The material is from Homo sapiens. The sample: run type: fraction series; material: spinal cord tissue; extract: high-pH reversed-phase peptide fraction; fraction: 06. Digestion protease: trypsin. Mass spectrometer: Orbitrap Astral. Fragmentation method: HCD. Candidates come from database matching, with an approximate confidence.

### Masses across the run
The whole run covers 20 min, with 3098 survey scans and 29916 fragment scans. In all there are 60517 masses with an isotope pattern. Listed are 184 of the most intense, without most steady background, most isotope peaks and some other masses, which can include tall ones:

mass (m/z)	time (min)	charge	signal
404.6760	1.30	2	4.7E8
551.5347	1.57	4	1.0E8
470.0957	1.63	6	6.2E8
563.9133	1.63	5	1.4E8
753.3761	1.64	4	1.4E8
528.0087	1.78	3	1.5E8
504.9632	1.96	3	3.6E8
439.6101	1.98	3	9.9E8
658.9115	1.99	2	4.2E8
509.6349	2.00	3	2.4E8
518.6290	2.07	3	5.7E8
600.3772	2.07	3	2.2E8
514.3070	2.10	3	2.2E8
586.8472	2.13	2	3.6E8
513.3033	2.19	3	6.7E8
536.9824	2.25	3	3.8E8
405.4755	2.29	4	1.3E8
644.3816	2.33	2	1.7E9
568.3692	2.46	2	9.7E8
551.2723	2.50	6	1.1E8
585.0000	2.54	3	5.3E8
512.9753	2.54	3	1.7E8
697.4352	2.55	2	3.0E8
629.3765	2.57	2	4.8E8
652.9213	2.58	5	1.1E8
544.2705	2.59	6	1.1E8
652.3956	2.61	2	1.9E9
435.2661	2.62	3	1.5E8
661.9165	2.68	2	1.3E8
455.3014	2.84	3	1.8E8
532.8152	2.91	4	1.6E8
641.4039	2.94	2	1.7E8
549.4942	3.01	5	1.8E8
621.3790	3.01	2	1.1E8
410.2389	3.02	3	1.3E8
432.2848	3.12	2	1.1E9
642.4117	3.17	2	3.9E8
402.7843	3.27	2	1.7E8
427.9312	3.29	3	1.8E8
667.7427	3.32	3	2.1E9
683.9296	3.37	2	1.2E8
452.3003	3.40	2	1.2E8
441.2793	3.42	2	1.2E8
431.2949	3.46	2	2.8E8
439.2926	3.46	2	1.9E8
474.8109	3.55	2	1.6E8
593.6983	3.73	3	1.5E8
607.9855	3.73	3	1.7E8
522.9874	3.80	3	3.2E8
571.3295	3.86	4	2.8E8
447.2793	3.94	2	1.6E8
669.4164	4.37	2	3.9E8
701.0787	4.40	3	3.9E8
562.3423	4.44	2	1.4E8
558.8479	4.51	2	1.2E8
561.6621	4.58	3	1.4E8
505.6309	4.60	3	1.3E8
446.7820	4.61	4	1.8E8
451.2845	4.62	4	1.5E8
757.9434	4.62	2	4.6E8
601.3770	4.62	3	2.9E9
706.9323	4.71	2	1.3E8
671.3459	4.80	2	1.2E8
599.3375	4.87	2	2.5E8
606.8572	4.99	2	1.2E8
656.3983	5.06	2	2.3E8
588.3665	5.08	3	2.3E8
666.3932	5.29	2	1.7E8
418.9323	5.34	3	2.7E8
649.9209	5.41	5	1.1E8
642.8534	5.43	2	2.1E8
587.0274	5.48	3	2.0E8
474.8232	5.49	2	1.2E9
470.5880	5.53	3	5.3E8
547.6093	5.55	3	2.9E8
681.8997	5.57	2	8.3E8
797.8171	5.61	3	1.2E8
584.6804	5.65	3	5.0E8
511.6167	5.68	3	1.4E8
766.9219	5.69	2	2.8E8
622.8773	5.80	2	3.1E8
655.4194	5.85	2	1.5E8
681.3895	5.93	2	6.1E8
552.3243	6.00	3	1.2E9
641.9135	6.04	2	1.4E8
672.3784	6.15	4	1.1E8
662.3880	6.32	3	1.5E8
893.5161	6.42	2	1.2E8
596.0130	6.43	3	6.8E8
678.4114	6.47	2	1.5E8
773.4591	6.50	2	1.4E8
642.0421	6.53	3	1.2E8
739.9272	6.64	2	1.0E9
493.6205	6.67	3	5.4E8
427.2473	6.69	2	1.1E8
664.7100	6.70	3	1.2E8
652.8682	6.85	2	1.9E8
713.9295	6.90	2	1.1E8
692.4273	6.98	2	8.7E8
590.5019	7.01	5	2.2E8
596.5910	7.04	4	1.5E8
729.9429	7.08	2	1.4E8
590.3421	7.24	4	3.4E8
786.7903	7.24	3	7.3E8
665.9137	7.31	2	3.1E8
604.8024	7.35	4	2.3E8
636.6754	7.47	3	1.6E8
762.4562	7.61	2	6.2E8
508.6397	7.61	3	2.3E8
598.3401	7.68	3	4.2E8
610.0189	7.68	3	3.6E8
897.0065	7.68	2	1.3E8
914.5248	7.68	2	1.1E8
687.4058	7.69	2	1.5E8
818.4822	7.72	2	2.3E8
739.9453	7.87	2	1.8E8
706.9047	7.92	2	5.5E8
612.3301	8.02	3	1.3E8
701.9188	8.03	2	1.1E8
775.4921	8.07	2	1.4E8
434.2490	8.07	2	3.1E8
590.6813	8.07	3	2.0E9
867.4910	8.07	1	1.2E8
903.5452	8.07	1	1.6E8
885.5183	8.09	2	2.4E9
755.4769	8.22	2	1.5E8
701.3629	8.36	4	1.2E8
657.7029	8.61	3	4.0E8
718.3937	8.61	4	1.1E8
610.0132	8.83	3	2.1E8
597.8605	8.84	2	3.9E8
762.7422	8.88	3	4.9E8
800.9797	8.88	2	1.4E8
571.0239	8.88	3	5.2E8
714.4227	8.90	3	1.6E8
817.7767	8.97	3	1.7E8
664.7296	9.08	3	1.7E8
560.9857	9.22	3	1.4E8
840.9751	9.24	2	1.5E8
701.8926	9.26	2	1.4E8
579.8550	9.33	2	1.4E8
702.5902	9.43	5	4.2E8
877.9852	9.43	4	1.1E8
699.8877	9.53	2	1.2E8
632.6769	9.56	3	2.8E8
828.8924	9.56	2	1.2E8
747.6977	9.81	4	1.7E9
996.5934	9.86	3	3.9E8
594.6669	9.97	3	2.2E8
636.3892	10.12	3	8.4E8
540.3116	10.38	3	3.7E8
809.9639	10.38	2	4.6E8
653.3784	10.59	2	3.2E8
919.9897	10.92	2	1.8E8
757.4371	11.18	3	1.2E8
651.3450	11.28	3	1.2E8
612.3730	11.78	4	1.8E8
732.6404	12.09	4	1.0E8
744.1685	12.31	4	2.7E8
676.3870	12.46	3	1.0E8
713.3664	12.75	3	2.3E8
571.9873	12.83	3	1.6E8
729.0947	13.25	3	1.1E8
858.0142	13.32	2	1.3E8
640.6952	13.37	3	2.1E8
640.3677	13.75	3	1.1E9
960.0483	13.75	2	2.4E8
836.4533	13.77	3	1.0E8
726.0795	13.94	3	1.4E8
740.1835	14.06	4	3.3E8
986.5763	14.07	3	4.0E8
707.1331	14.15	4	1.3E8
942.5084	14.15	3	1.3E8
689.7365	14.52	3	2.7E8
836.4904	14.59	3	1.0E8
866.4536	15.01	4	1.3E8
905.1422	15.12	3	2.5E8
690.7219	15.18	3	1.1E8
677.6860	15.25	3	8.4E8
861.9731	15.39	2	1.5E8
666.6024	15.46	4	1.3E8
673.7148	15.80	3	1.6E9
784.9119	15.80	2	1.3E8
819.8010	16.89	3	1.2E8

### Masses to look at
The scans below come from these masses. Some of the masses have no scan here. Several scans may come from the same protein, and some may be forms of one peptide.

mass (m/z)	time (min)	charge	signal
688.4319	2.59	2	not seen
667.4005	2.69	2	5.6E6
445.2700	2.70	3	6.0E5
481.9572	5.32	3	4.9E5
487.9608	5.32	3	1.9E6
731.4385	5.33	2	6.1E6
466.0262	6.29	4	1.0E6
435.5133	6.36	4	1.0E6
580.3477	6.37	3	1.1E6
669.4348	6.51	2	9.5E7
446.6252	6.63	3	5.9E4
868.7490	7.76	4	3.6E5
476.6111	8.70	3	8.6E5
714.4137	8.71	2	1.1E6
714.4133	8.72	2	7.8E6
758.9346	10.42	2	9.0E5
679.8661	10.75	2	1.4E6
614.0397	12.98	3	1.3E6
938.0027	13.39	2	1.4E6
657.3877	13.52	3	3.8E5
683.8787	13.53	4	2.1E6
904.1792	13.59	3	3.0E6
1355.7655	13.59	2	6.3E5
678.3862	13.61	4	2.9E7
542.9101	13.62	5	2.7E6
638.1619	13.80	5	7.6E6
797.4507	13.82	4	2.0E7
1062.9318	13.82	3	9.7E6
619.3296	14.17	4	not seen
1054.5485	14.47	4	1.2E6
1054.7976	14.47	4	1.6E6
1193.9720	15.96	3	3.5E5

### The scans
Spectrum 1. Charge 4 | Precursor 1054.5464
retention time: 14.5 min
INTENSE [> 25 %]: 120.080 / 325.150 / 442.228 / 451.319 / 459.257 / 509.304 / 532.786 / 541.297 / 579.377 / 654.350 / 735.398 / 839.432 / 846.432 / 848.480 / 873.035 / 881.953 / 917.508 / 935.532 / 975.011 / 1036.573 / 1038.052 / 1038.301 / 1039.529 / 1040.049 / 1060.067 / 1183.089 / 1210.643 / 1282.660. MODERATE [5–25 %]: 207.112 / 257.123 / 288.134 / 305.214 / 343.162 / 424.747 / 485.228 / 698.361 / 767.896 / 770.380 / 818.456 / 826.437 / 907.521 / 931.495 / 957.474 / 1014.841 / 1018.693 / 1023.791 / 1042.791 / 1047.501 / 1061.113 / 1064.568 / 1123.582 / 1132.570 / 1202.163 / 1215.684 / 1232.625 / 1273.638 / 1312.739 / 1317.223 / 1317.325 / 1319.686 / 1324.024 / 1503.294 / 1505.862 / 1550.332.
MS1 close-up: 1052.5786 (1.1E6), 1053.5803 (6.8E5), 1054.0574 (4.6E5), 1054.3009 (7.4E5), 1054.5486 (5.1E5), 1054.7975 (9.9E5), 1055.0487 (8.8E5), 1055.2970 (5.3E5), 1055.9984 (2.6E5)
Peptide matches:
* (tmtpro)-GFPEISFQPSSAVVVTWESVAPYQGPSRDPDQK(tmtpro) selected as M+1 [fairly high]
Source protein: Nidogen-1 (NID1, P14543)
Ion assignments:
120.080 F immonium
288.134 internal TW
305.214 tag ion
343.162 internal PSSA
442.228 internal PSSAV
451.319 y1+
509.304 b2+
541.297 internal PSSAVV
579.377 y2+
735.398 b4+
846.432 y12++
848.480 b5+
881.953 y13++
917.508 b6-H2O+
931.495 y14++
975.011 y15++
1039.529 y16++
1064.568 b7-H2O+
1132.570 y17++
1183.089 y18++
1210.643 b8+
1232.625 y19++
1273.638 y20-NH3++

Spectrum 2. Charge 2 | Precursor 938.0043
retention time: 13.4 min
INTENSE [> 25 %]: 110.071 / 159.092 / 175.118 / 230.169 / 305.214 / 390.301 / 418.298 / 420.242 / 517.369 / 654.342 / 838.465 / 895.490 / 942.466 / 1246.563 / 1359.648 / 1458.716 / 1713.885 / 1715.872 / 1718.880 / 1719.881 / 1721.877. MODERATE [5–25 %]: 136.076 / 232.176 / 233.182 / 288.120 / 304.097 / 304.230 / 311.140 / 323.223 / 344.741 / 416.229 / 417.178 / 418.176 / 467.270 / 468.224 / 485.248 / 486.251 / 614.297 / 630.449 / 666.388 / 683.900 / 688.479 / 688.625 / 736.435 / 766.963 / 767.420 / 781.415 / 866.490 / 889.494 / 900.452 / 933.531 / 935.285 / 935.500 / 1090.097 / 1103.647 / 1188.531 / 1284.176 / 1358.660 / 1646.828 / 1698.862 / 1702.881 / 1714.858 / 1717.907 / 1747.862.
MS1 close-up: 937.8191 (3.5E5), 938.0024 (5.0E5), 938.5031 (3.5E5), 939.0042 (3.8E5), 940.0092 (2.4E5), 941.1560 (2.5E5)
Peptide matches:
* (tmtpro)-IVIGMDVAASEFYR [high]
Source protein: Gamma-enolase (ENO2, P09104)
Ion assignments:
136.076 Y immonium
175.118 y1+
288.120 internal ASE
304.097 internal GMD
305.214 tag ion
390.301 a1+
417.178 internal IGMD
418.298 b1+
468.224 y3-NH3+
485.248 y3+
517.369 b2+
614.297 y4+
630.449 b3+
933.531 b6+
942.466 y8+
1103.647 b8+
1188.531 y10+
1358.660 y12+

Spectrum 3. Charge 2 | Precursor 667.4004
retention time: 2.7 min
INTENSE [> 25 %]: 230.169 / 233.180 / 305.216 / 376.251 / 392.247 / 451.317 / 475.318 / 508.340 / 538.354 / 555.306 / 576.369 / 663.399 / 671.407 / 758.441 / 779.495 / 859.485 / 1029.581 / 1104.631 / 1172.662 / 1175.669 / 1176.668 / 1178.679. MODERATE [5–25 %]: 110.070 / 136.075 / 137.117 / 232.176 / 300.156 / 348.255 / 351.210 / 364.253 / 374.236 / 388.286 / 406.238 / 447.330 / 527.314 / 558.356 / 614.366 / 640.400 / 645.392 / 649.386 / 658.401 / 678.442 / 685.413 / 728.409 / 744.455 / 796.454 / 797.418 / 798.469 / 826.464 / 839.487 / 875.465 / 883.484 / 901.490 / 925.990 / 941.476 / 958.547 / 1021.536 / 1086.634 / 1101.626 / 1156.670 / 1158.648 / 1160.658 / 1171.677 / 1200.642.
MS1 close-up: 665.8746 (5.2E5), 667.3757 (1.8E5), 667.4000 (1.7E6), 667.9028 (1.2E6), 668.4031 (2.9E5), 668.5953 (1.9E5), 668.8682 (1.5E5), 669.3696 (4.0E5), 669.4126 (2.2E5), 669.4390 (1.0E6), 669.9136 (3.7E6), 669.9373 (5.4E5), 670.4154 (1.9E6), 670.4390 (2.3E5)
Peptide matches:
* (tmtpro)-AVTSYGK(tmtpro) [high]
Source protein: Nidogen-1 (NID1, P14543)
Ion assignments:
136.075 Y immonium
305.216 tag ion
348.255 a1+
376.251 b1+
447.330 a2+
451.317 y1+
475.318 b2+
508.340 y2+
558.356 b3-H2O+
576.369 b3+
645.392 b4-H2O+
658.401 prec-H2O++
663.399 b4+
671.407 y3+
758.441 y4+
798.469 a5+
826.464 b5+
859.485 y5+
883.484 b6+
958.547 y6+

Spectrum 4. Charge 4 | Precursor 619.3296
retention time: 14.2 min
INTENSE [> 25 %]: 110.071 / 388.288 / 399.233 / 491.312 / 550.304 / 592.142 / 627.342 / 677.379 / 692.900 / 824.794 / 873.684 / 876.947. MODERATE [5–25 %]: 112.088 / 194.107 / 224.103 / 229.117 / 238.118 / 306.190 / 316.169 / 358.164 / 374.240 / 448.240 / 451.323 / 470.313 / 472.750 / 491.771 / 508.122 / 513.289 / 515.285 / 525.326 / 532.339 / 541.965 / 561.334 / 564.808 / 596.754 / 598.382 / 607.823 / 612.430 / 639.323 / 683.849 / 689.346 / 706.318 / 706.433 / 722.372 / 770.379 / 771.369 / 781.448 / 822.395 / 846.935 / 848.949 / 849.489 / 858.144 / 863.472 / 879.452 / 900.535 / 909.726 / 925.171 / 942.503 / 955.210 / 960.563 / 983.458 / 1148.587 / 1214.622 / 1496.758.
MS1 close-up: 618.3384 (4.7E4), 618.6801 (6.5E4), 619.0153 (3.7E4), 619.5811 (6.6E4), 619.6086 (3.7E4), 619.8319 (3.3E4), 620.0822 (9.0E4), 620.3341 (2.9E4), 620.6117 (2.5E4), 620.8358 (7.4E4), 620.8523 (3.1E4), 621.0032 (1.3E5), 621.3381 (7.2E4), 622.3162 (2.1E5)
Peptide matches:
* (tmtpro)-SVAHVTEADLFHTIETLMR [low]
Source protein: CCR4-NOT transcription complex subunit 1 (CNOT1, A5YKK6), if the peptide is right
Ion assignments:
110.071 H immonium
112.088 R-NH3 immonium
316.169 y5-H2O++
491.312 b2+
550.304 b8++
607.823 b9++
863.472 y7+
879.452 y15-H2O++
1214.622 b9+

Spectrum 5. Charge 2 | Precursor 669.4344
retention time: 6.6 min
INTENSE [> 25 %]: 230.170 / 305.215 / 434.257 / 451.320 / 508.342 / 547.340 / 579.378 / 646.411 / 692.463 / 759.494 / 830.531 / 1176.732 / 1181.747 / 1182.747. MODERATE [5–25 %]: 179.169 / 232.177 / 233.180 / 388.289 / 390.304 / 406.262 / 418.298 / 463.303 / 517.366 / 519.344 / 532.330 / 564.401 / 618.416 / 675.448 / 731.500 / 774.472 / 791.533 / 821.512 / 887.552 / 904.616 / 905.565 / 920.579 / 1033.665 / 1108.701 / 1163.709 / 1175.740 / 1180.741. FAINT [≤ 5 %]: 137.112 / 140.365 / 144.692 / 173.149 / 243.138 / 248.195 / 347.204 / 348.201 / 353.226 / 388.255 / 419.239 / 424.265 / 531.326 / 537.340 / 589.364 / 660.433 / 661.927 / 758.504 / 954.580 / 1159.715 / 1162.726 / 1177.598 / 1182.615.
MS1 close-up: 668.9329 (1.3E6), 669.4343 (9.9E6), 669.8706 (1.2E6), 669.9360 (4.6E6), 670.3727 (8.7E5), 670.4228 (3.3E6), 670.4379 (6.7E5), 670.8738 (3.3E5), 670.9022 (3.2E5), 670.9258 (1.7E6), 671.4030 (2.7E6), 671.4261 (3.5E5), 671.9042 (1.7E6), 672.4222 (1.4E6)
Peptide matches:
* (tmtpro)-ELVLAGK(tmtpro) [high]
Source protein: Dynactin subunit 4 (DCTN4, Q9UJW0)
Ion assignments:
305.215 tag ion
406.262 a1+
434.257 b1+
451.320 y1+
508.342 y2+
519.344 a2+
547.340 b2+
579.378 y3+
618.416 a3+
646.411 b3+
660.433 prec-H2O++
692.463 y4+
731.500 a4+
759.494 b4+
791.533 y5+
830.531 b5+
887.552 b6+
904.616 y6+

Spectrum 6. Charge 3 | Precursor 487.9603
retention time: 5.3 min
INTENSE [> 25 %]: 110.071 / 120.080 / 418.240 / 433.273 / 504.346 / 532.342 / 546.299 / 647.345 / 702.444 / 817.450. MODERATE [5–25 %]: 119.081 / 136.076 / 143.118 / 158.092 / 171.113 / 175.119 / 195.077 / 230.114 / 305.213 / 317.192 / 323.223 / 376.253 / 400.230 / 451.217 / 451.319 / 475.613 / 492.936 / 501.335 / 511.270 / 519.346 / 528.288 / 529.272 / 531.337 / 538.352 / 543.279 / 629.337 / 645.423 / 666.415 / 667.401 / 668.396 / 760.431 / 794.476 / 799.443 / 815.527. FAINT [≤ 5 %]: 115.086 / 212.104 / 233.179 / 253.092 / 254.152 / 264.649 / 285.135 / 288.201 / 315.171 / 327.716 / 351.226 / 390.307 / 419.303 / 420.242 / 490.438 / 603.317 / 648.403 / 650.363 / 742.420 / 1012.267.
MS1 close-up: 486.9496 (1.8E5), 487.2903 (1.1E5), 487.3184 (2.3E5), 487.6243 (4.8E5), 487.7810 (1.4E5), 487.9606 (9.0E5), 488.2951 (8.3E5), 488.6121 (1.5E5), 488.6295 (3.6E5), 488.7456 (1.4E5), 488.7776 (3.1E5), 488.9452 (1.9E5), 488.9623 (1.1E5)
Peptide matches:
* (tmtpro)-AGVIGLTQTAAR [high]
Source protein: (3R)-3-hydroxyacyl-CoA dehydrogenase (HSD17B8, Q92506)
Ion assignments:
143.118 internal IG-CO
158.092 y1-NH3+
171.113 internal IG
175.119 y1+
212.104 internal TQ-H2O
230.114 internal TQ
264.649 y5-H2O++
305.213 tag ion
315.171 y6-H2O++
317.192 y3+
376.253 b1+
400.230 y4-H2O+
418.240 y4+
433.273 b2+
504.346 a3+
528.288 y5-H2O+
529.272 y5-NH3+
532.342 b3+
546.299 y5+
629.337 y6-H2O+
645.423 b4+
647.345 y6+
702.444 b5+
742.420 y7-H2O+
760.431 y7+
799.443 y8-H2O+
815.527 b6+
817.450 y8+

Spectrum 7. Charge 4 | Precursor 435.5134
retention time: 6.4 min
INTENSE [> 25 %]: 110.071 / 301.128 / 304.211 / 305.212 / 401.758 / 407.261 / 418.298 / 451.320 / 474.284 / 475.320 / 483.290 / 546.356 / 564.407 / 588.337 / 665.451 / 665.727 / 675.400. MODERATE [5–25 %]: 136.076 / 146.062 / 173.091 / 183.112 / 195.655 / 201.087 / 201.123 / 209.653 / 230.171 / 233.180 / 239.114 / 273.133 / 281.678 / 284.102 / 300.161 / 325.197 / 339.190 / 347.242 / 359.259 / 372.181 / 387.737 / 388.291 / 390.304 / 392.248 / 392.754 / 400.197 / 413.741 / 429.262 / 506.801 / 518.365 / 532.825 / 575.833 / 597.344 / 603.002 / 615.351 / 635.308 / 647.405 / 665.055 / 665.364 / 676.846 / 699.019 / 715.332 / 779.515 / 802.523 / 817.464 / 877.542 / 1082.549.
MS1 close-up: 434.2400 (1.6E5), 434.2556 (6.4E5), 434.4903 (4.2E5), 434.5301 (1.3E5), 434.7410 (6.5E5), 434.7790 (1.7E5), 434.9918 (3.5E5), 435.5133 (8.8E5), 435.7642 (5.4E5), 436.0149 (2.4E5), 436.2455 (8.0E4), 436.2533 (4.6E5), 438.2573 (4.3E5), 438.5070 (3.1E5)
Peptide matches:
* (tmtpro)-LGAEVYHTLK(tmtpro) [high]
Source protein: Gamma-enolase (ENO2, P09104)
Ion assignments:
110.071 H immonium
136.076 Y immonium
173.091 internal AE-CO
201.087 internal AE
239.114 internal HT
273.133 internal YH-CO
301.128 internal YH
305.212 tag ion
390.304 a1+
392.754 y4-H2O++
400.197 internal VYH
401.758 y4++
418.298 b1+
451.320 y1+
474.284 y5-H2O++
475.320 b2+
483.290 y5++
518.365 a3+
532.825 y6++
546.356 b3+
564.407 y2+
588.337 y7-H2O++
597.344 y7++
647.405 a4+
665.451 y3+
675.400 b4+

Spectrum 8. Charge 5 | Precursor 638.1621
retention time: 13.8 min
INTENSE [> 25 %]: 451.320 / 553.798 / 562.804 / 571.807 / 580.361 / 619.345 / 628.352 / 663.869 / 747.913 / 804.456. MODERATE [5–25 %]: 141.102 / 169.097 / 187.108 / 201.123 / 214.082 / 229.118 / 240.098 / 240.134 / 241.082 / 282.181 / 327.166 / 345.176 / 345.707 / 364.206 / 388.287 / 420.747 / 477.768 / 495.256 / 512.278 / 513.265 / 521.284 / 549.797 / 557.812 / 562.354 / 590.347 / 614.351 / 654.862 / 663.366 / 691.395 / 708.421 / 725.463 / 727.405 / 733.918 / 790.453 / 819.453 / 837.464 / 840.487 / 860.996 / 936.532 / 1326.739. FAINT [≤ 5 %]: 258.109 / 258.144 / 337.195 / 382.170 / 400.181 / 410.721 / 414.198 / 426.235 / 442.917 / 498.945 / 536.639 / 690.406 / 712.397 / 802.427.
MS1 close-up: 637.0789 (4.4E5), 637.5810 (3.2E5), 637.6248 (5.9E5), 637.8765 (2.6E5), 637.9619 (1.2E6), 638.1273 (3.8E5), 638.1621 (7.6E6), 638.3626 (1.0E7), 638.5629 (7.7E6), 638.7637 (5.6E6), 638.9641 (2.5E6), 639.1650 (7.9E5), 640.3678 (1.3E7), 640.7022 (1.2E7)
Peptide matches:
* (tmtpro)-AVDHINSTIAPALISSGLSVVEQEK(tmtpro) [high]
Source protein: Gamma-enolase (ENO2, P09104)
Ion assignments:
141.102 internal AP-CO
169.097 internal AP
187.108 internal SV
201.123 internal IS
229.118 internal VE
240.098 internal EQ-H2O
240.134 internal APA
258.109 internal EQ
258.144 internal SGL
282.181 internal IAP
345.176 internal ISSG
345.707 y3-H2O++
364.206 b4++
410.721 y4-NH3++
420.747 b5++
451.320 y1+
477.768 b6++
512.278 b7-H2O++
521.284 b7++
562.354 a3+
562.804 b8-H2O++
571.807 b8++
580.361 y2+
590.347 b3+
619.345 b9-H2O++
628.352 b9++
654.862 b10-H2O++
663.869 b10++
690.406 y3-H2O+
691.395 y3-NH3+
708.421 y3+
712.397 b11++
727.405 b4+
747.913 b12++
790.453 y12++
804.456 b13++
819.453 y4-H2O+
837.464 y4+
840.487 b5+
860.996 b14++
936.532 y5+
1326.739 b10+

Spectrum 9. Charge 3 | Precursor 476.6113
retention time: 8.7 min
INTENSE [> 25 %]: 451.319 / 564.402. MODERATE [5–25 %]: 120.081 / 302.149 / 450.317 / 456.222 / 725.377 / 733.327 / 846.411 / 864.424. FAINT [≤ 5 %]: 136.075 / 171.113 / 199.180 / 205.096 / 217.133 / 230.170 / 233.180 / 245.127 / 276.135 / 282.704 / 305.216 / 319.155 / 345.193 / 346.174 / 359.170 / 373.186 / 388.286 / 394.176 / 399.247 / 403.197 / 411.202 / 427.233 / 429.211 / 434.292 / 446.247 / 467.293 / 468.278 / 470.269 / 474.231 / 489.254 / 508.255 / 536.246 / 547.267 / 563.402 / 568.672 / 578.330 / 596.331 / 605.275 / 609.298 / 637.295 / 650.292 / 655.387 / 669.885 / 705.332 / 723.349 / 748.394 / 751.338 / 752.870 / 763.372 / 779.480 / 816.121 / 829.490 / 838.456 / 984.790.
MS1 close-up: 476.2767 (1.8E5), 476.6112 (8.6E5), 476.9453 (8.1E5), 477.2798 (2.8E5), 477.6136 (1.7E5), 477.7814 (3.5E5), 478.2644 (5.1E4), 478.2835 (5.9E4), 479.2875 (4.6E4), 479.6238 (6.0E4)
Peptide matches:
* TPFGAYGGLLK(tmtpro) [high]
Source protein: 3-ketoacyl-CoA thiolase, mitochondrial (ACAA2, P42765)
Ion assignments:
120.081 F immonium
136.075 Y immonium
171.113 a2+
205.096 internal FG
217.133 internal PF-CO
245.127 internal PF
276.135 internal FGA
282.704 y2++
302.149 internal PFG
305.216 tag ion
346.174 b3+
373.186 internal PFGA
403.197 b4+
434.292 y1-NH3+
451.319 y1+
456.222 b5-H2O+
474.231 b5+
536.246 internal PFGAY
564.402 y2+
609.298 a6+
637.295 b6+
723.349 a8+
733.327 b8-H2O+
751.338 b8+
846.411 b9-H2O+
864.424 b9+

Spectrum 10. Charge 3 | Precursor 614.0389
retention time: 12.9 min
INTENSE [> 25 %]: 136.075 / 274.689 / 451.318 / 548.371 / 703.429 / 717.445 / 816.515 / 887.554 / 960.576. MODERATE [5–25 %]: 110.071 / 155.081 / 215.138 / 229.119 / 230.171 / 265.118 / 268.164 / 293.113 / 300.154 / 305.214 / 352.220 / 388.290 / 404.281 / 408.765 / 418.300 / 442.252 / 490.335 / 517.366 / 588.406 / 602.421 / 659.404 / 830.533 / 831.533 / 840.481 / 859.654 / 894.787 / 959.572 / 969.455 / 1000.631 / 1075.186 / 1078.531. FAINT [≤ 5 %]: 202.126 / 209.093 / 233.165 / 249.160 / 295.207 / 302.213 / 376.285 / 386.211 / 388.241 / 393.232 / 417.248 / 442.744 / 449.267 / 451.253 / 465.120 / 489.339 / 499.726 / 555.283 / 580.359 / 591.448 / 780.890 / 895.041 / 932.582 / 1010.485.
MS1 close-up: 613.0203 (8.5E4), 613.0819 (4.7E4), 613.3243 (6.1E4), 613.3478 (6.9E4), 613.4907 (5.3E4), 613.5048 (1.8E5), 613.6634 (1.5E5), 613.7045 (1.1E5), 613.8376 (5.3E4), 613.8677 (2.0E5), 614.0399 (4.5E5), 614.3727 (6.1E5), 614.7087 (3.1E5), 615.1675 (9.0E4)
Peptide matches:
* (tmtpro)-VLADLAIYEPK(tmtpro) [high]
Source protein: Large ribosomal subunit protein bL20m (MRPL20, Q9BYC9)
Ion assignments:
136.075 Y immonium
229.119 internal DL
265.118 internal YE-CO
274.689 y2++
293.113 internal YE
300.154 internal LAD
305.214 tag ion
376.285 a1+
404.281 b1+
451.318 y1+
517.366 b2+
548.371 y2+
588.406 b3+
659.404 y3-H2O+
703.429 b4+
816.515 b5+
840.481 y4+
887.554 b6+
1000.631 b7+

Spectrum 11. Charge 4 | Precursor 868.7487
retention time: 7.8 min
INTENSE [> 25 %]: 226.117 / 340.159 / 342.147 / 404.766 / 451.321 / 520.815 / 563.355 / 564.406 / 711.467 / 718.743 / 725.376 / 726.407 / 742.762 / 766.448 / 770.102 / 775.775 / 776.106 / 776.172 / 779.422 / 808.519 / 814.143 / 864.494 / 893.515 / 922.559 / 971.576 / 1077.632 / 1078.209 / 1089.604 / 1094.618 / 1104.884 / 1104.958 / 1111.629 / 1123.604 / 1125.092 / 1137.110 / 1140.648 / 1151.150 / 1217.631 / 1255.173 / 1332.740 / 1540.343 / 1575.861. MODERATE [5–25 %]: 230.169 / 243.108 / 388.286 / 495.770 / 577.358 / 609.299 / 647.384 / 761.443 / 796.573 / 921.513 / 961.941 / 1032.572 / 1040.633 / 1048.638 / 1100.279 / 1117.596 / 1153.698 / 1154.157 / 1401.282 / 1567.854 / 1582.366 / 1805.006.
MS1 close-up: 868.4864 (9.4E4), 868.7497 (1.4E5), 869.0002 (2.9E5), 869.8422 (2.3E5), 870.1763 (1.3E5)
Peptide matches:
* (tmtpro)-SK(tmtpro)TDLPEEK(tmtpro)PDATPQNPFLK(tmtpro) [fairly high]
Source protein: SH3 and PX domain-containing protein 2B (SH3PXD2B, A1X283)
Ion assignments:
340.159 internal PQN
404.766 y4++
451.321 y1+
520.815 b4++
564.406 y2+
577.358 b5++
711.467 y3+
775.775 b13+++
776.106 b13+++ iso1
808.519 y4+
864.494 prec-NH3++++
922.559 y5+
1040.633 b4+
1111.629 y14++
1151.150 y15-H2O++
1153.698 b5+
1154.157 b13-H2O++
1332.740 b16++

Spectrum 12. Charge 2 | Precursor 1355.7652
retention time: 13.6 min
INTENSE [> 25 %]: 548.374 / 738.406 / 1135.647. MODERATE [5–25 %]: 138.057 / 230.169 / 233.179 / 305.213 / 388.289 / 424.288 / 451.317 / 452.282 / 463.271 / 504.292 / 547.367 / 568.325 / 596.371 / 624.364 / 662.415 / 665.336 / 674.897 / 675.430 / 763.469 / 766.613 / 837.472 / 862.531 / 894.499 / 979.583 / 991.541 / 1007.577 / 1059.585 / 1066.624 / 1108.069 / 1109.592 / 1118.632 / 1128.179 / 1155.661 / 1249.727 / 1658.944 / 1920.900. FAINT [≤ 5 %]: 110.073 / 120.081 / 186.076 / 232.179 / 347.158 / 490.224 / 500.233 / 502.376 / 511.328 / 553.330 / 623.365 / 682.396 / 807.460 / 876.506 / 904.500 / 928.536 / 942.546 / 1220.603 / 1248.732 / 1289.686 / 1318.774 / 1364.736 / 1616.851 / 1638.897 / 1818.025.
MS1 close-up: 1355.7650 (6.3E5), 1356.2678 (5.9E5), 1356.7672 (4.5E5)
Peptide matches:
* (tmtpro)-FTANVGIQIVGDDLTVTNPK(tmtpro) [high]
Source protein: Gamma-enolase (ENO2, P09104)
Ion assignments:
120.081 F immonium
305.213 tag ion
424.288 a1+
451.317 y1+
452.282 b1+
548.374 y2+
553.330 b2+
596.371 a3+
624.364 b3+
662.415 y3+
738.406 b4+
763.469 y4+
837.472 b5+
862.531 y5+
876.506 b6-H2O+
894.499 b6+
928.536 y15-H2O++
979.583 a7+
1007.577 b7+
1118.632 b8-NH3+
1135.647 b8+
1248.732 b9+
1289.686 y9-NH3+
1616.851 b13-H2O+

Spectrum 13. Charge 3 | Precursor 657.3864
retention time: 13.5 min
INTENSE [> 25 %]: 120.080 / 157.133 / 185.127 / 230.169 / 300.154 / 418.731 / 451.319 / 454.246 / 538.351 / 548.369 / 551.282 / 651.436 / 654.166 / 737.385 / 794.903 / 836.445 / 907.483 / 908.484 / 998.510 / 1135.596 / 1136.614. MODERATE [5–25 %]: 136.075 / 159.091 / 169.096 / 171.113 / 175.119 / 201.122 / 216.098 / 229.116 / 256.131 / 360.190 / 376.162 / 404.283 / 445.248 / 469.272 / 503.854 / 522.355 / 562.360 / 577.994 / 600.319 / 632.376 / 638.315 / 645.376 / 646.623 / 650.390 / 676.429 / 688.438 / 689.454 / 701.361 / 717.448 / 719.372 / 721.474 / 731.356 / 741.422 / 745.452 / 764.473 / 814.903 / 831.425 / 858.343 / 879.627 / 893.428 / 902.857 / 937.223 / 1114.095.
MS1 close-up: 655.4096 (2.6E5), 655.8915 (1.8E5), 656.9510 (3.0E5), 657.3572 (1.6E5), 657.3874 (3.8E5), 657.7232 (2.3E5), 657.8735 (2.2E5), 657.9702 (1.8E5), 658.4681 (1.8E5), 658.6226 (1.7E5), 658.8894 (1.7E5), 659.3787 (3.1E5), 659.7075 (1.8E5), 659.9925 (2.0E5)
Peptide matches:
* (tmtpro)-MN(deam)SVVALDLAISK(tmtpro) [high]
Source protein: Nidogen-1 (NID1, P14543)
Ion assignments:
300.154 internal ALD
451.319 y1+
538.351 y2+
551.282 b2+
638.315 b3+
651.436 y3+
719.372 b4-H2O+
737.385 b4+
836.445 b5+
907.483 b6+
1135.596 b8+

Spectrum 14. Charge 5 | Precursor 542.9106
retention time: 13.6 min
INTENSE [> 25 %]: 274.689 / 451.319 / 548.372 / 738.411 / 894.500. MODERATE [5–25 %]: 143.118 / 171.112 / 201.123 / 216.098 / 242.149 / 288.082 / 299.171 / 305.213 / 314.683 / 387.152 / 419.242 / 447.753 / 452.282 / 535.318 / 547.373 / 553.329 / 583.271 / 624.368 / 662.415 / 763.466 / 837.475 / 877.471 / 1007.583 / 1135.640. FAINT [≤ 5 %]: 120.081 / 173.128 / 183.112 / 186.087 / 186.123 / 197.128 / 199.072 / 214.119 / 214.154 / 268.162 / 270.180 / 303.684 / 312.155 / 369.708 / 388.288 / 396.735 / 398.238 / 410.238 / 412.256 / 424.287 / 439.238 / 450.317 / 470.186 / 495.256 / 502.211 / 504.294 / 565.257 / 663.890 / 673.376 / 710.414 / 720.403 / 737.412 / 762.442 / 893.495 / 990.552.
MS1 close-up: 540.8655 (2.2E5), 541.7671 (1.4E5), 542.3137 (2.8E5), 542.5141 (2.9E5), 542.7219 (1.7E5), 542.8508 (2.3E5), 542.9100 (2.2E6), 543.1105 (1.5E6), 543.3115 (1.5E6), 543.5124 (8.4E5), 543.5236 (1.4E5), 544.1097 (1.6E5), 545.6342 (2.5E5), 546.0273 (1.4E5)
The same neutral mass as scan 12, in a different charge state and at about the same time. Shared peaks include that scan's b5+, b6+, b7+, b8+, y1+, y2+, y3+ and y4+.
Peptide matches:
* (tmtpro)-FTANVGIQIVGDDLTVTNPK(tmtpro) [high]
Source protein: Gamma-enolase (ENO2, P09104)
Ion assignments:
120.081 F immonium
143.118 internal GI-CO
171.112 internal GI
173.128 internal TV-CO
183.112 internal TV-H2O
186.087 internal AN
186.123 internal NV-CO
201.123 internal TV
214.119 internal NV
214.154 internal IQ-CO
216.098 internal TN
242.149 internal IQ
270.180 internal VGI
274.689 y2++
288.082 internal GDD
299.171 internal GIQ
305.213 tag ion
387.152 internal VGDD
398.238 internal VGIQ
412.256 internal GIQI
424.287 a1+
451.319 y1+
452.282 b1+
535.318 b2-H2O+
548.372 y2+
553.329 b2+
624.368 b3+
662.415 y3+
710.414 a4+
720.403 b4-H2O+
738.411 b4+
763.466 y4+
837.475 b5+
877.471 b6-NH3+
894.500 b6+
990.552 b7-NH3+
1007.583 b7+
1135.640 b8+

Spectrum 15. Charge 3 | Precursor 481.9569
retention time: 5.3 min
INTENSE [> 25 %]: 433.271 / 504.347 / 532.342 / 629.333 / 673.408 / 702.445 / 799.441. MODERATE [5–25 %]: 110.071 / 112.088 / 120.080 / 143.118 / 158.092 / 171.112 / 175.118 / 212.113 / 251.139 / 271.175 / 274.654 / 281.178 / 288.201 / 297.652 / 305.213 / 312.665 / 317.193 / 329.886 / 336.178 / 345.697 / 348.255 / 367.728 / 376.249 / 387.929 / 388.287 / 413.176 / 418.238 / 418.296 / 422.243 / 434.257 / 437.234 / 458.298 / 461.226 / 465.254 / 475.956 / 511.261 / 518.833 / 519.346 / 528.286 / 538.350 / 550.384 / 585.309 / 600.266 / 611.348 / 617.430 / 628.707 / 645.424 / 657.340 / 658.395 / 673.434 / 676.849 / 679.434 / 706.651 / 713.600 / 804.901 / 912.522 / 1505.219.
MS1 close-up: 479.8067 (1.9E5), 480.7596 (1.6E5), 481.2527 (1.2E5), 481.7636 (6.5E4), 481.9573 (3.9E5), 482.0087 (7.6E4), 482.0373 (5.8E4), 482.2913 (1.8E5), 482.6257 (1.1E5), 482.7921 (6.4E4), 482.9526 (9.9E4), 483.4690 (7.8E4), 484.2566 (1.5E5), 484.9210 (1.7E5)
Relative to scan 6, the neutral mass is about 18.01 Da lighter. Recurring here: that scan's b1+, b2+, b3+, b4+, b5+, y1+ and y3+. Moved by the same mass: that scan's y5+ to 528.286, y6+ to 629.333, y8+ to 799.441.
Peptide matches:
* (tmtpro)-AGVIGLTQT(-h2o)AAR [low]
* (tmtpro)-AGVIGLT(-h2o)QTAAR [very low]
Localization is not certain.
Source protein: (3R)-3-hydroxyacyl-CoA dehydrogenase (HSD17B8, Q92506), if the peptide is right
Ion assignments under the best match:
112.088 R-NH3 immonium
143.118 internal IG-CO
158.092 y1-NH3+
171.112 internal IG
175.118 y1+
305.213 tag ion
317.193 y3+
348.255 a1+
376.249 b1+
433.271 b2+
475.956 prec-H2O+++
504.347 a3+
511.261 y5-NH3+
528.286 y5+
532.342 b3+
617.430 a4+
629.333 y6+
645.424 b4+
702.445 b5+
799.441 y8+
912.522 y9+

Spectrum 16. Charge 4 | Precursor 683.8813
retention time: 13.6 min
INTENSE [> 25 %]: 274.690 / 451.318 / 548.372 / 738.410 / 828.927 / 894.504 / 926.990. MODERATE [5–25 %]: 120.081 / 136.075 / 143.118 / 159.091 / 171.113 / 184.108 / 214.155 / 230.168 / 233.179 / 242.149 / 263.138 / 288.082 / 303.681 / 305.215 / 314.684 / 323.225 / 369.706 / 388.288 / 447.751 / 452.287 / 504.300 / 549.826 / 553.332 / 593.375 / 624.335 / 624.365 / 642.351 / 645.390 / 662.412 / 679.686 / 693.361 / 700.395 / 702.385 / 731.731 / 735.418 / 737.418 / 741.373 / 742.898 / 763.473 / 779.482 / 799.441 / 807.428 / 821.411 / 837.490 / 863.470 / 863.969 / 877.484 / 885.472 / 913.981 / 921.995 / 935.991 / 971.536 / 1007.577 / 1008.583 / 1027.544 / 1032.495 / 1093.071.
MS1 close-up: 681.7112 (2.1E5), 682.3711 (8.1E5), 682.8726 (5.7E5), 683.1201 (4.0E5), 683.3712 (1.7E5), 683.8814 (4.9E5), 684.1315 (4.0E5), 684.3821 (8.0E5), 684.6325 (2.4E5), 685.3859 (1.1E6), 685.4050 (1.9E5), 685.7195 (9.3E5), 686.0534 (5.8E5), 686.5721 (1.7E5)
Relative to scan 14, this peptide measures about 21.98 Da heavier. The peaks in common include that scan's b5+, b6+, b7+, y1+, y2+, y2++, y3+ and y4+.
Peptide matches:
* (tmtpro)-FTANVGIQIVGDDLTVTNPK(tmtpro), carrying a sodium ion in place of a proton (+21.982 Da) at an undetermined site [fairly high]
Source protein: Gamma-enolase (ENO2, P09104)
Ion assignments:
120.081 F immonium
143.118 internal GI-CO
171.113 internal GI
214.155 internal IQ-CO
242.149 internal IQ
274.690 y2++
305.215 tag ion
451.318 y1+
452.287 b1+
548.372 y2+
553.332 b2+
624.365 b3+
645.390 y3-NH3+
662.412 y3+
693.361 y10++
738.410 b4+
742.898 y11++
763.473 y4+
799.441 y12++
837.490 b5+
863.470 y13++
863.969 y13++ iso1
877.484 b6-NH3+
894.504 b6+
1007.577 b7+

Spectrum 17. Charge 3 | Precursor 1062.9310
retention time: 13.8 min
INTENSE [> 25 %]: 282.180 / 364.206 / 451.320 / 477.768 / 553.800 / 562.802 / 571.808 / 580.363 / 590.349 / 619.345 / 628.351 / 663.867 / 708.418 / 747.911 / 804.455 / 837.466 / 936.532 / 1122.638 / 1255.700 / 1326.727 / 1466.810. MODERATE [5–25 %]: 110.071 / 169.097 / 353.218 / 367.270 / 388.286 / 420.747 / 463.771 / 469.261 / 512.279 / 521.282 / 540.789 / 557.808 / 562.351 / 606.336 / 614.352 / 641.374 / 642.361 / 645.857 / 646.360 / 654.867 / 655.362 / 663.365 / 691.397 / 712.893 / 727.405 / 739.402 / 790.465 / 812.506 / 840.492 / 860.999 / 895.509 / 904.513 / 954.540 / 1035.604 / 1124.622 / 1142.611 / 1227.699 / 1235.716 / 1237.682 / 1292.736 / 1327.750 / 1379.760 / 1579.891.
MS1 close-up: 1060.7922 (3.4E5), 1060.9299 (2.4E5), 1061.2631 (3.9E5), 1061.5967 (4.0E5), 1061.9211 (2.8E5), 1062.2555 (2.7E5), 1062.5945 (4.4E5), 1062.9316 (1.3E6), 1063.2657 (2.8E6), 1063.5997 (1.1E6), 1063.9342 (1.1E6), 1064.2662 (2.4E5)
The same neutral mass as scan 8, in a different charge state and at about the same time. Shared peaks include that scan's b12++, b13++, b14++, y1+, y2+, y3+, y4+ and y5+.
Peptide matches:
* (tmtpro)-AVDHINSTIAPALISSGLSVVEQEK(tmtpro) [high]
Source protein: Gamma-enolase (ENO2, P09104)
Ion assignments:
110.071 H immonium
169.097 internal AP
282.180 internal IAP
353.218 internal IAPA
364.206 b4++
420.747 b5++
451.320 y1+
469.261 b6-NH3++
477.768 b6++
512.279 b7-H2O++
521.282 b7++
562.351 a3+
562.802 b8-H2O++
571.808 b8++
580.363 y2+
590.349 b3+
619.345 b9-H2O++
628.351 b9++
654.867 b10-H2O++
655.362 b10-NH3++
663.867 b10++
691.397 y3-NH3+
708.418 y3+
727.405 b4+
739.402 b12-NH3++
747.911 b12++
804.455 b13++
837.466 y4+
840.492 b5+
860.999 b14++
895.509 b15-H2O++
904.513 b15++
936.532 y5+
954.540 b6+
1035.604 y6+
1122.638 y7+
1124.622 b8-H2O+
1142.611 b8+
1227.699 a9+
1235.716 y8+
1237.682 b9-H2O+
1255.700 b9+
1292.736 y9+
1326.727 b10+
1379.760 y10+
1466.810 y11+
1579.891 y12+

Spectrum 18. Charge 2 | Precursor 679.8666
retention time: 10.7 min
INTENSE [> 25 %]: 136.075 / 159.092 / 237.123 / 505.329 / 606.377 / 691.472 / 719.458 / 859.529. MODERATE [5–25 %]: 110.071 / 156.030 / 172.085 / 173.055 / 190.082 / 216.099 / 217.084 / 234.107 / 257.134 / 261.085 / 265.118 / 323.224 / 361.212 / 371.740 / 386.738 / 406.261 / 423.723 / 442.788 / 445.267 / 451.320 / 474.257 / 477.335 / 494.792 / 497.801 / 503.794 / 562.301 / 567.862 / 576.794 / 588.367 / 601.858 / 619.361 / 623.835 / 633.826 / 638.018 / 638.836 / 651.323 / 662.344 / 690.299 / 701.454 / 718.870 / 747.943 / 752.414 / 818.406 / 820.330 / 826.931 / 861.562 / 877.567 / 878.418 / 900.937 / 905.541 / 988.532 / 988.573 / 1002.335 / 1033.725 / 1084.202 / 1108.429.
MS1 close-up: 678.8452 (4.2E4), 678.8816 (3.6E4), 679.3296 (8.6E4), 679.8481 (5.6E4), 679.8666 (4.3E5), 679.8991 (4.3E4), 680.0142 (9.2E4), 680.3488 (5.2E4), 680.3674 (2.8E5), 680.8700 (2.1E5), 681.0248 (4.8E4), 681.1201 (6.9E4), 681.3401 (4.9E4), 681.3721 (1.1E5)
Peptide matches:
* (tmtpro)-TVTLWTYNG [high]
Source protein: WD repeat-containing protein 47 (WDR47, O94967)
Ion assignments:
136.075 Y immonium
159.092 W immonium
173.055 y2-NH3+
190.082 y2+
237.123 internal TY-CO
265.118 internal TY
406.261 b1+
477.335 a2+
505.329 b2+
588.367 b3-H2O+
606.377 b3+
701.454 b4-H2O+
719.458 b4+
905.541 b5+
988.573 b6-H2O+

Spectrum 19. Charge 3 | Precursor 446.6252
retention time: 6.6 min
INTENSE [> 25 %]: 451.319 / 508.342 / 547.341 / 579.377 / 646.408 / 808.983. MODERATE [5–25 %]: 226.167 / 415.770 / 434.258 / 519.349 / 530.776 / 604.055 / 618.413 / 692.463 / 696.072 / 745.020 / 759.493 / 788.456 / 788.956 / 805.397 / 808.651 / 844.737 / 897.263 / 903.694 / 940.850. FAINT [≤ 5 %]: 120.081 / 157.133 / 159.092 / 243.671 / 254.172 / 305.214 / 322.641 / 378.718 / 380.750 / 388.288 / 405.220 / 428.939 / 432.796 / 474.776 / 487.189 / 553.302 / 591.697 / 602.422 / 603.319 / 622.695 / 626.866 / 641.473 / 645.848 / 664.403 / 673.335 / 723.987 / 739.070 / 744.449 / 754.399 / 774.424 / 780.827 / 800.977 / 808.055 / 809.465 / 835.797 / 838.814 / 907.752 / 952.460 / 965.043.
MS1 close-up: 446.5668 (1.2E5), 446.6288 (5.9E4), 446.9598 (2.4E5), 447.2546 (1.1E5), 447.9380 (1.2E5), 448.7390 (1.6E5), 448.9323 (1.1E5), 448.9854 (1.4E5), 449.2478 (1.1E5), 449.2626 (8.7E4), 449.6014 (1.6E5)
Same neutral mass as scan 5, at another charge and at about the same time. Shared peaks include scan 5's b1+, b2+, b3+, b4+, y1+, y2+, y3+ and y4+.
Peptide matches:
* (tmtpro)-ELVLAGK(tmtpro) [high]
Source protein: Dynactin subunit 4 (DCTN4, Q9UJW0)
Ion assignments:
226.167 y1++
305.214 tag ion
434.258 b1+
451.319 y1+
508.342 y2+
519.349 a2+
547.341 b2+
579.377 y3+
618.413 a3+
646.408 b3+
692.463 y4+
759.493 b4+

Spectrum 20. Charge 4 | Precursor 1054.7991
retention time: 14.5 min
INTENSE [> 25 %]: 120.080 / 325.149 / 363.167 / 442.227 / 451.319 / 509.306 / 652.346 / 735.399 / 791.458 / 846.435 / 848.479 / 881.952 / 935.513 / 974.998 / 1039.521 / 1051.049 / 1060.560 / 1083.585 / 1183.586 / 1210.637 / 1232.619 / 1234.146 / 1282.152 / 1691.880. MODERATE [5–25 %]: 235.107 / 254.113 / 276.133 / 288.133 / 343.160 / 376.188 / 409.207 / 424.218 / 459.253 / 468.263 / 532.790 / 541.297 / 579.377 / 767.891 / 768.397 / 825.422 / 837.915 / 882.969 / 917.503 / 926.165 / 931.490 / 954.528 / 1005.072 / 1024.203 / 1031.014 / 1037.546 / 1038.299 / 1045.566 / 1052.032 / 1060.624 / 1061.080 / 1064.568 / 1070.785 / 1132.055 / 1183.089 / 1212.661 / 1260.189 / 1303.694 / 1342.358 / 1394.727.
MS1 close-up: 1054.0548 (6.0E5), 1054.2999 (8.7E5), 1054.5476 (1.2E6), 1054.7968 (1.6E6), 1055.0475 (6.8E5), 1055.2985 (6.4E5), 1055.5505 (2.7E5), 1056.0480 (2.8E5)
Peptide matches:
* (tmtpro)-GFPEISFQPSSAVVVTWESVAPYQGPSRDPDQK(tmtpro) selected as M+2 [high]
Source protein: Nidogen-1 (NID1, P14543)
Ion assignments:
120.080 F immonium
235.107 internal SF
276.133 internal FQ
288.133 internal TW
343.160 internal PSSA
363.167 internal SFQ
442.227 internal PSSAV
451.319 y1+
509.306 b2+
541.297 internal PSSAVV
579.377 y2+
652.346 y9++
735.399 b4+
791.458 y4+
837.915 y12-NH3++
846.435 y12++
848.479 b5+
881.952 y13++
917.503 b6-H2O+
931.490 y14++
935.513 b6+
974.998 y15++
1031.014 y16-NH3++
1039.521 y16++
1045.566 y6-NH3+
1064.568 b7-H2O+
1183.089 y18++
1183.586 y18++ iso1
1210.637 b8+
1232.619 y19++
1282.152 y20++
1303.694 y9+
1394.727 b10+
1691.880 y12+

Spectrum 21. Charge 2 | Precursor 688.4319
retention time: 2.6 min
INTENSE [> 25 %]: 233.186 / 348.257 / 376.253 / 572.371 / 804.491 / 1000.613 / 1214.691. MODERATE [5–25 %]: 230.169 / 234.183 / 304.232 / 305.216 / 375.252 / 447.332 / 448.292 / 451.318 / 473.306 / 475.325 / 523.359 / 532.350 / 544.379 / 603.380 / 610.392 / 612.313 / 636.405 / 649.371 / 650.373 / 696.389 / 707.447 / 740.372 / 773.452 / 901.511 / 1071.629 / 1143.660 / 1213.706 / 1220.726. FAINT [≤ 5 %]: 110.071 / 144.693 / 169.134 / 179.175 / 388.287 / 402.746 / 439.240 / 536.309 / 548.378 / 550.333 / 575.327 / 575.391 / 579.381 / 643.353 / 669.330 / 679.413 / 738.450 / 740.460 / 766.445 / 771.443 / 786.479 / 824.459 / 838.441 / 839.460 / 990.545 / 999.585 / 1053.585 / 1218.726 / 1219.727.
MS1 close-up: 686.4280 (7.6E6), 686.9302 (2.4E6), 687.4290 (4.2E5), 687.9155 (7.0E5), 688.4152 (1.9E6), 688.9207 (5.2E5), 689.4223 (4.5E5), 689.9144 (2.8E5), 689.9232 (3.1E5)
Peptide matches:
* (tmtpro)-APVPAGQK(tmtpro) [high]
Source protein: Sulfite oxidase, mitochondrial (SUOX, P51687)
Ion assignments:
305.216 tag ion
348.257 a1+
376.253 b1+
402.746 y5++
451.318 y1+
473.306 b2+
544.379 a3+
572.371 b3+
579.381 y2+
636.405 y3+
679.413 prec-H2O++
707.447 y4+
740.460 b5+
804.491 y5+
1000.613 y7+

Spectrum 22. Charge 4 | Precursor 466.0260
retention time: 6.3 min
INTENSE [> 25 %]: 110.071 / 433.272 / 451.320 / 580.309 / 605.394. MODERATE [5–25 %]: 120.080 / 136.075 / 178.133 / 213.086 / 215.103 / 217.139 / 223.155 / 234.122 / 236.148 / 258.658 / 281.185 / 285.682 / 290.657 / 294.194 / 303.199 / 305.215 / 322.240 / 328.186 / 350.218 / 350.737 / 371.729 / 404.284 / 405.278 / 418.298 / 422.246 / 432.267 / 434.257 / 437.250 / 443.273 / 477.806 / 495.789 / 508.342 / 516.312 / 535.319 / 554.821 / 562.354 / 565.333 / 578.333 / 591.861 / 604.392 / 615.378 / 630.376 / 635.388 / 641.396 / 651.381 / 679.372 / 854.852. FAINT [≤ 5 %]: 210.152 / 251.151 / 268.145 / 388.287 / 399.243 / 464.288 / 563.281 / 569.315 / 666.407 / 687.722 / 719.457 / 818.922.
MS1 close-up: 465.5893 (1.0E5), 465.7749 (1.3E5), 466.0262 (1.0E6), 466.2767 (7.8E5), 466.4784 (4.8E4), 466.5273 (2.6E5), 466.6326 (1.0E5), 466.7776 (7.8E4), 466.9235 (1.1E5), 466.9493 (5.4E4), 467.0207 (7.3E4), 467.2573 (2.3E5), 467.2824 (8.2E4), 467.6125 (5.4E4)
Peptide matches:
* (tmtpro)-QM(ox)VIDVLHPGK(tmtpro) [high]
Source protein: Small ribosomal subunit protein eS24 (RPS24, P62847)
Ion assignments:
110.071 H immonium
215.103 internal DV
223.155 internal LH-CO
251.151 internal LH
303.199 y3++
305.215 tag ion
328.186 internal VID
350.218 internal VLH
371.729 y4++
405.278 a1+
433.272 b1+
451.320 y1+
477.806 y6++
508.342 y2+
516.312 b2-CH4SO+
535.319 y7++
563.281 b2-NH3+
580.309 b2+
591.861 y8++
605.394 y3+
615.378 b3-CH4SO+
641.396 y9++
651.381 a3+
679.372 b3+

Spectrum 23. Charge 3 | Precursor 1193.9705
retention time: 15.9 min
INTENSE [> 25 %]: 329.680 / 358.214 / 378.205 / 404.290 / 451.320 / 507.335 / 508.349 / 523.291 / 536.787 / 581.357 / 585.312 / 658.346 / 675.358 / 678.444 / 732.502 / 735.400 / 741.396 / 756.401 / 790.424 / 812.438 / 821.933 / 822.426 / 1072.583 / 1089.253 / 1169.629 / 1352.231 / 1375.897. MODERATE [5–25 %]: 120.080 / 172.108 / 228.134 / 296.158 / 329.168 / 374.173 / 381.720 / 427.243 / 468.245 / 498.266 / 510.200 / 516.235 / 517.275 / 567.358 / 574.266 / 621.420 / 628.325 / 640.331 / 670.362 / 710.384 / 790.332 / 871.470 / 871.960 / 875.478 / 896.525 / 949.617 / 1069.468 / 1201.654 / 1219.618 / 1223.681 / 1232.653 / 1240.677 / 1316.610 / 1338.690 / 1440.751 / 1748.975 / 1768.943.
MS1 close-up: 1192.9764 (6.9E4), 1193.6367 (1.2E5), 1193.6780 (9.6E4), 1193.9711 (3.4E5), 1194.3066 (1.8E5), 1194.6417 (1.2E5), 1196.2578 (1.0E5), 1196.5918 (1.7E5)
Peptide matches:
* (tmtpro)-ESHPGLFPPTFGAVAPFLADLDTTDGLGK(tmtpro) selected as M+1 [fairly high]
Source protein: Nidogen-1 (NID1, P14543)
Ion assignments:
120.080 F immonium
228.134 internal GAV
329.680 b3++
358.214 internal LFP
378.205 b4++
451.320 y1+
508.349 y2+
536.787 b7++
585.312 b8++
621.420 y3+
640.331 b3-H2O+
658.346 b3+
675.358 b10-H2O++
678.444 y4+
812.438 b5+
821.933 b13++
871.470 b14++
875.478 y14-NH3++
1072.583 b7+
1169.629 b8+
1223.681 y9+
1338.690 y10+

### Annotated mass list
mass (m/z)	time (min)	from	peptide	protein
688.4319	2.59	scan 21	(tmtpro)-APVPAGQK(tmtpro)	SUOX
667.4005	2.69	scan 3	(tmtpro)-AVTSYGK(tmtpro)	NID1
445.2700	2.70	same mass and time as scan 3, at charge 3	(tmtpro)-AVTSYGK(tmtpro)	NID1
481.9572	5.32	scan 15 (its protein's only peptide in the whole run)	(tmtpro)-AGVIGLTQT(-h2o)AAR (uncertain)	HSD17B8, if the peptide is right (rests on one peptide)
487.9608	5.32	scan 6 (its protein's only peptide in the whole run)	(tmtpro)-AGVIGLTQTAAR	HSD17B8 (rests on one peptide)
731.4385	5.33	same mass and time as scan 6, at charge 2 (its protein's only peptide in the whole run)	(tmtpro)-AGVIGLTQTAAR	HSD17B8 (rests on one peptide)
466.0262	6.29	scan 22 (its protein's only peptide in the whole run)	(tmtpro)-QM(ox)VIDVLHPGK(tmtpro)	RPS24 (rests on one peptide)
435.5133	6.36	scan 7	(tmtpro)-LGAEVYHTLK(tmtpro)	ENO2
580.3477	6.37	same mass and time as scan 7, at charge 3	(tmtpro)-LGAEVYHTLK(tmtpro)	ENO2
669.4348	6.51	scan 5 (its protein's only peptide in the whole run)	(tmtpro)-ELVLAGK(tmtpro)	DCTN4 (rests on one peptide)
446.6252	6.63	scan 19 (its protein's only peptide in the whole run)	(tmtpro)-ELVLAGK(tmtpro)	DCTN4 (rests on one peptide)
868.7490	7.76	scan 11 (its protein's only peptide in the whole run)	(tmtpro)-SK(tmtpro)TDLPEEK(tmtpro)PDATPQNPFLK(tmtpro)	SH3PXD2B (rests on one peptide)
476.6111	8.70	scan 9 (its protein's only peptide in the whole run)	TPFGAYGGLLK(tmtpro)	ACAA2 (rests on one peptide)
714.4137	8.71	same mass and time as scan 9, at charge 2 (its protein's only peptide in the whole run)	TPFGAYGGLLK(tmtpro)	ACAA2 (rests on one peptide)
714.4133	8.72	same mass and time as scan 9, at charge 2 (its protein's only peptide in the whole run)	TPFGAYGGLLK(tmtpro)	ACAA2 (rests on one peptide)
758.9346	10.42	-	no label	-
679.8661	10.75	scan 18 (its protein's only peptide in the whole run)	(tmtpro)-TVTLWTYNG	WDR47 (rests on one peptide)
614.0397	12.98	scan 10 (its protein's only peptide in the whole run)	(tmtpro)-VLADLAIYEPK(tmtpro)	MRPL20 (rests on one peptide)
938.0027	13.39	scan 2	(tmtpro)-IVIGMDVAASEFYR	ENO2
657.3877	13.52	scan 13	(tmtpro)-MN(deam)SVVALDLAISK(tmtpro)	NID1
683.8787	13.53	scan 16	(tmtpro)-FTANVGIQIVGDDLTVTNPK(tmtpro) and a sodium ion in place of a proton (+21.982 Da), position not fixed by the fragments	ENO2
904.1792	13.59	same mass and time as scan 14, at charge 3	(tmtpro)-FTANVGIQIVGDDLTVTNPK(tmtpro)	ENO2
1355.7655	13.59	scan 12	(tmtpro)-FTANVGIQIVGDDLTVTNPK(tmtpro)	ENO2
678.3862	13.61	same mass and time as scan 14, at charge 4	(tmtpro)-FTANVGIQIVGDDLTVTNPK(tmtpro)	ENO2
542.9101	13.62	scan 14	(tmtpro)-FTANVGIQIVGDDLTVTNPK(tmtpro)	ENO2
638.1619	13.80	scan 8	(tmtpro)-AVDHINSTIAPALISSGLSVVEQEK(tmtpro)	ENO2
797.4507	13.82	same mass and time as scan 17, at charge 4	(tmtpro)-AVDHINSTIAPALISSGLSVVEQEK(tmtpro)	ENO2
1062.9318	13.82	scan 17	(tmtpro)-AVDHINSTIAPALISSGLSVVEQEK(tmtpro)	ENO2
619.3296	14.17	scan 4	(tmtpro)-SVAHVTEADLFHTIETLMR (uncertain)	CNOT1, if the peptide is right
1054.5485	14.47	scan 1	(tmtpro)-GFPEISFQPSSAVVVTWESVAPYQGPSRDPDQK(tmtpro) selected as M+1	NID1
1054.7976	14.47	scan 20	(tmtpro)-GFPEISFQPSSAVVVTWESVAPYQGPSRDPDQK(tmtpro) selected as M+2	NID1
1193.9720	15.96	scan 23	(tmtpro)-ESHPGLFPPTFGAVAPFLADLDTTDGLGK(tmtpro) selected as M+1	NID1

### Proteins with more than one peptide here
- Scans 1, 3, 13, 20 and 23: 4 peptides of Nidogen-1 (NID1, P14543). These scans cover residues 91-119, 141-173, 1155-1161 and 1170-1182 of its 1247 residues.
- Scans 2, 7, 8, 12, 14, 16 and 17: 4 peptides of Gamma-enolase (ENO2, P09104). These scans cover residues 65-89, 184-193, 240-253 and 307-326 of its 434 residues.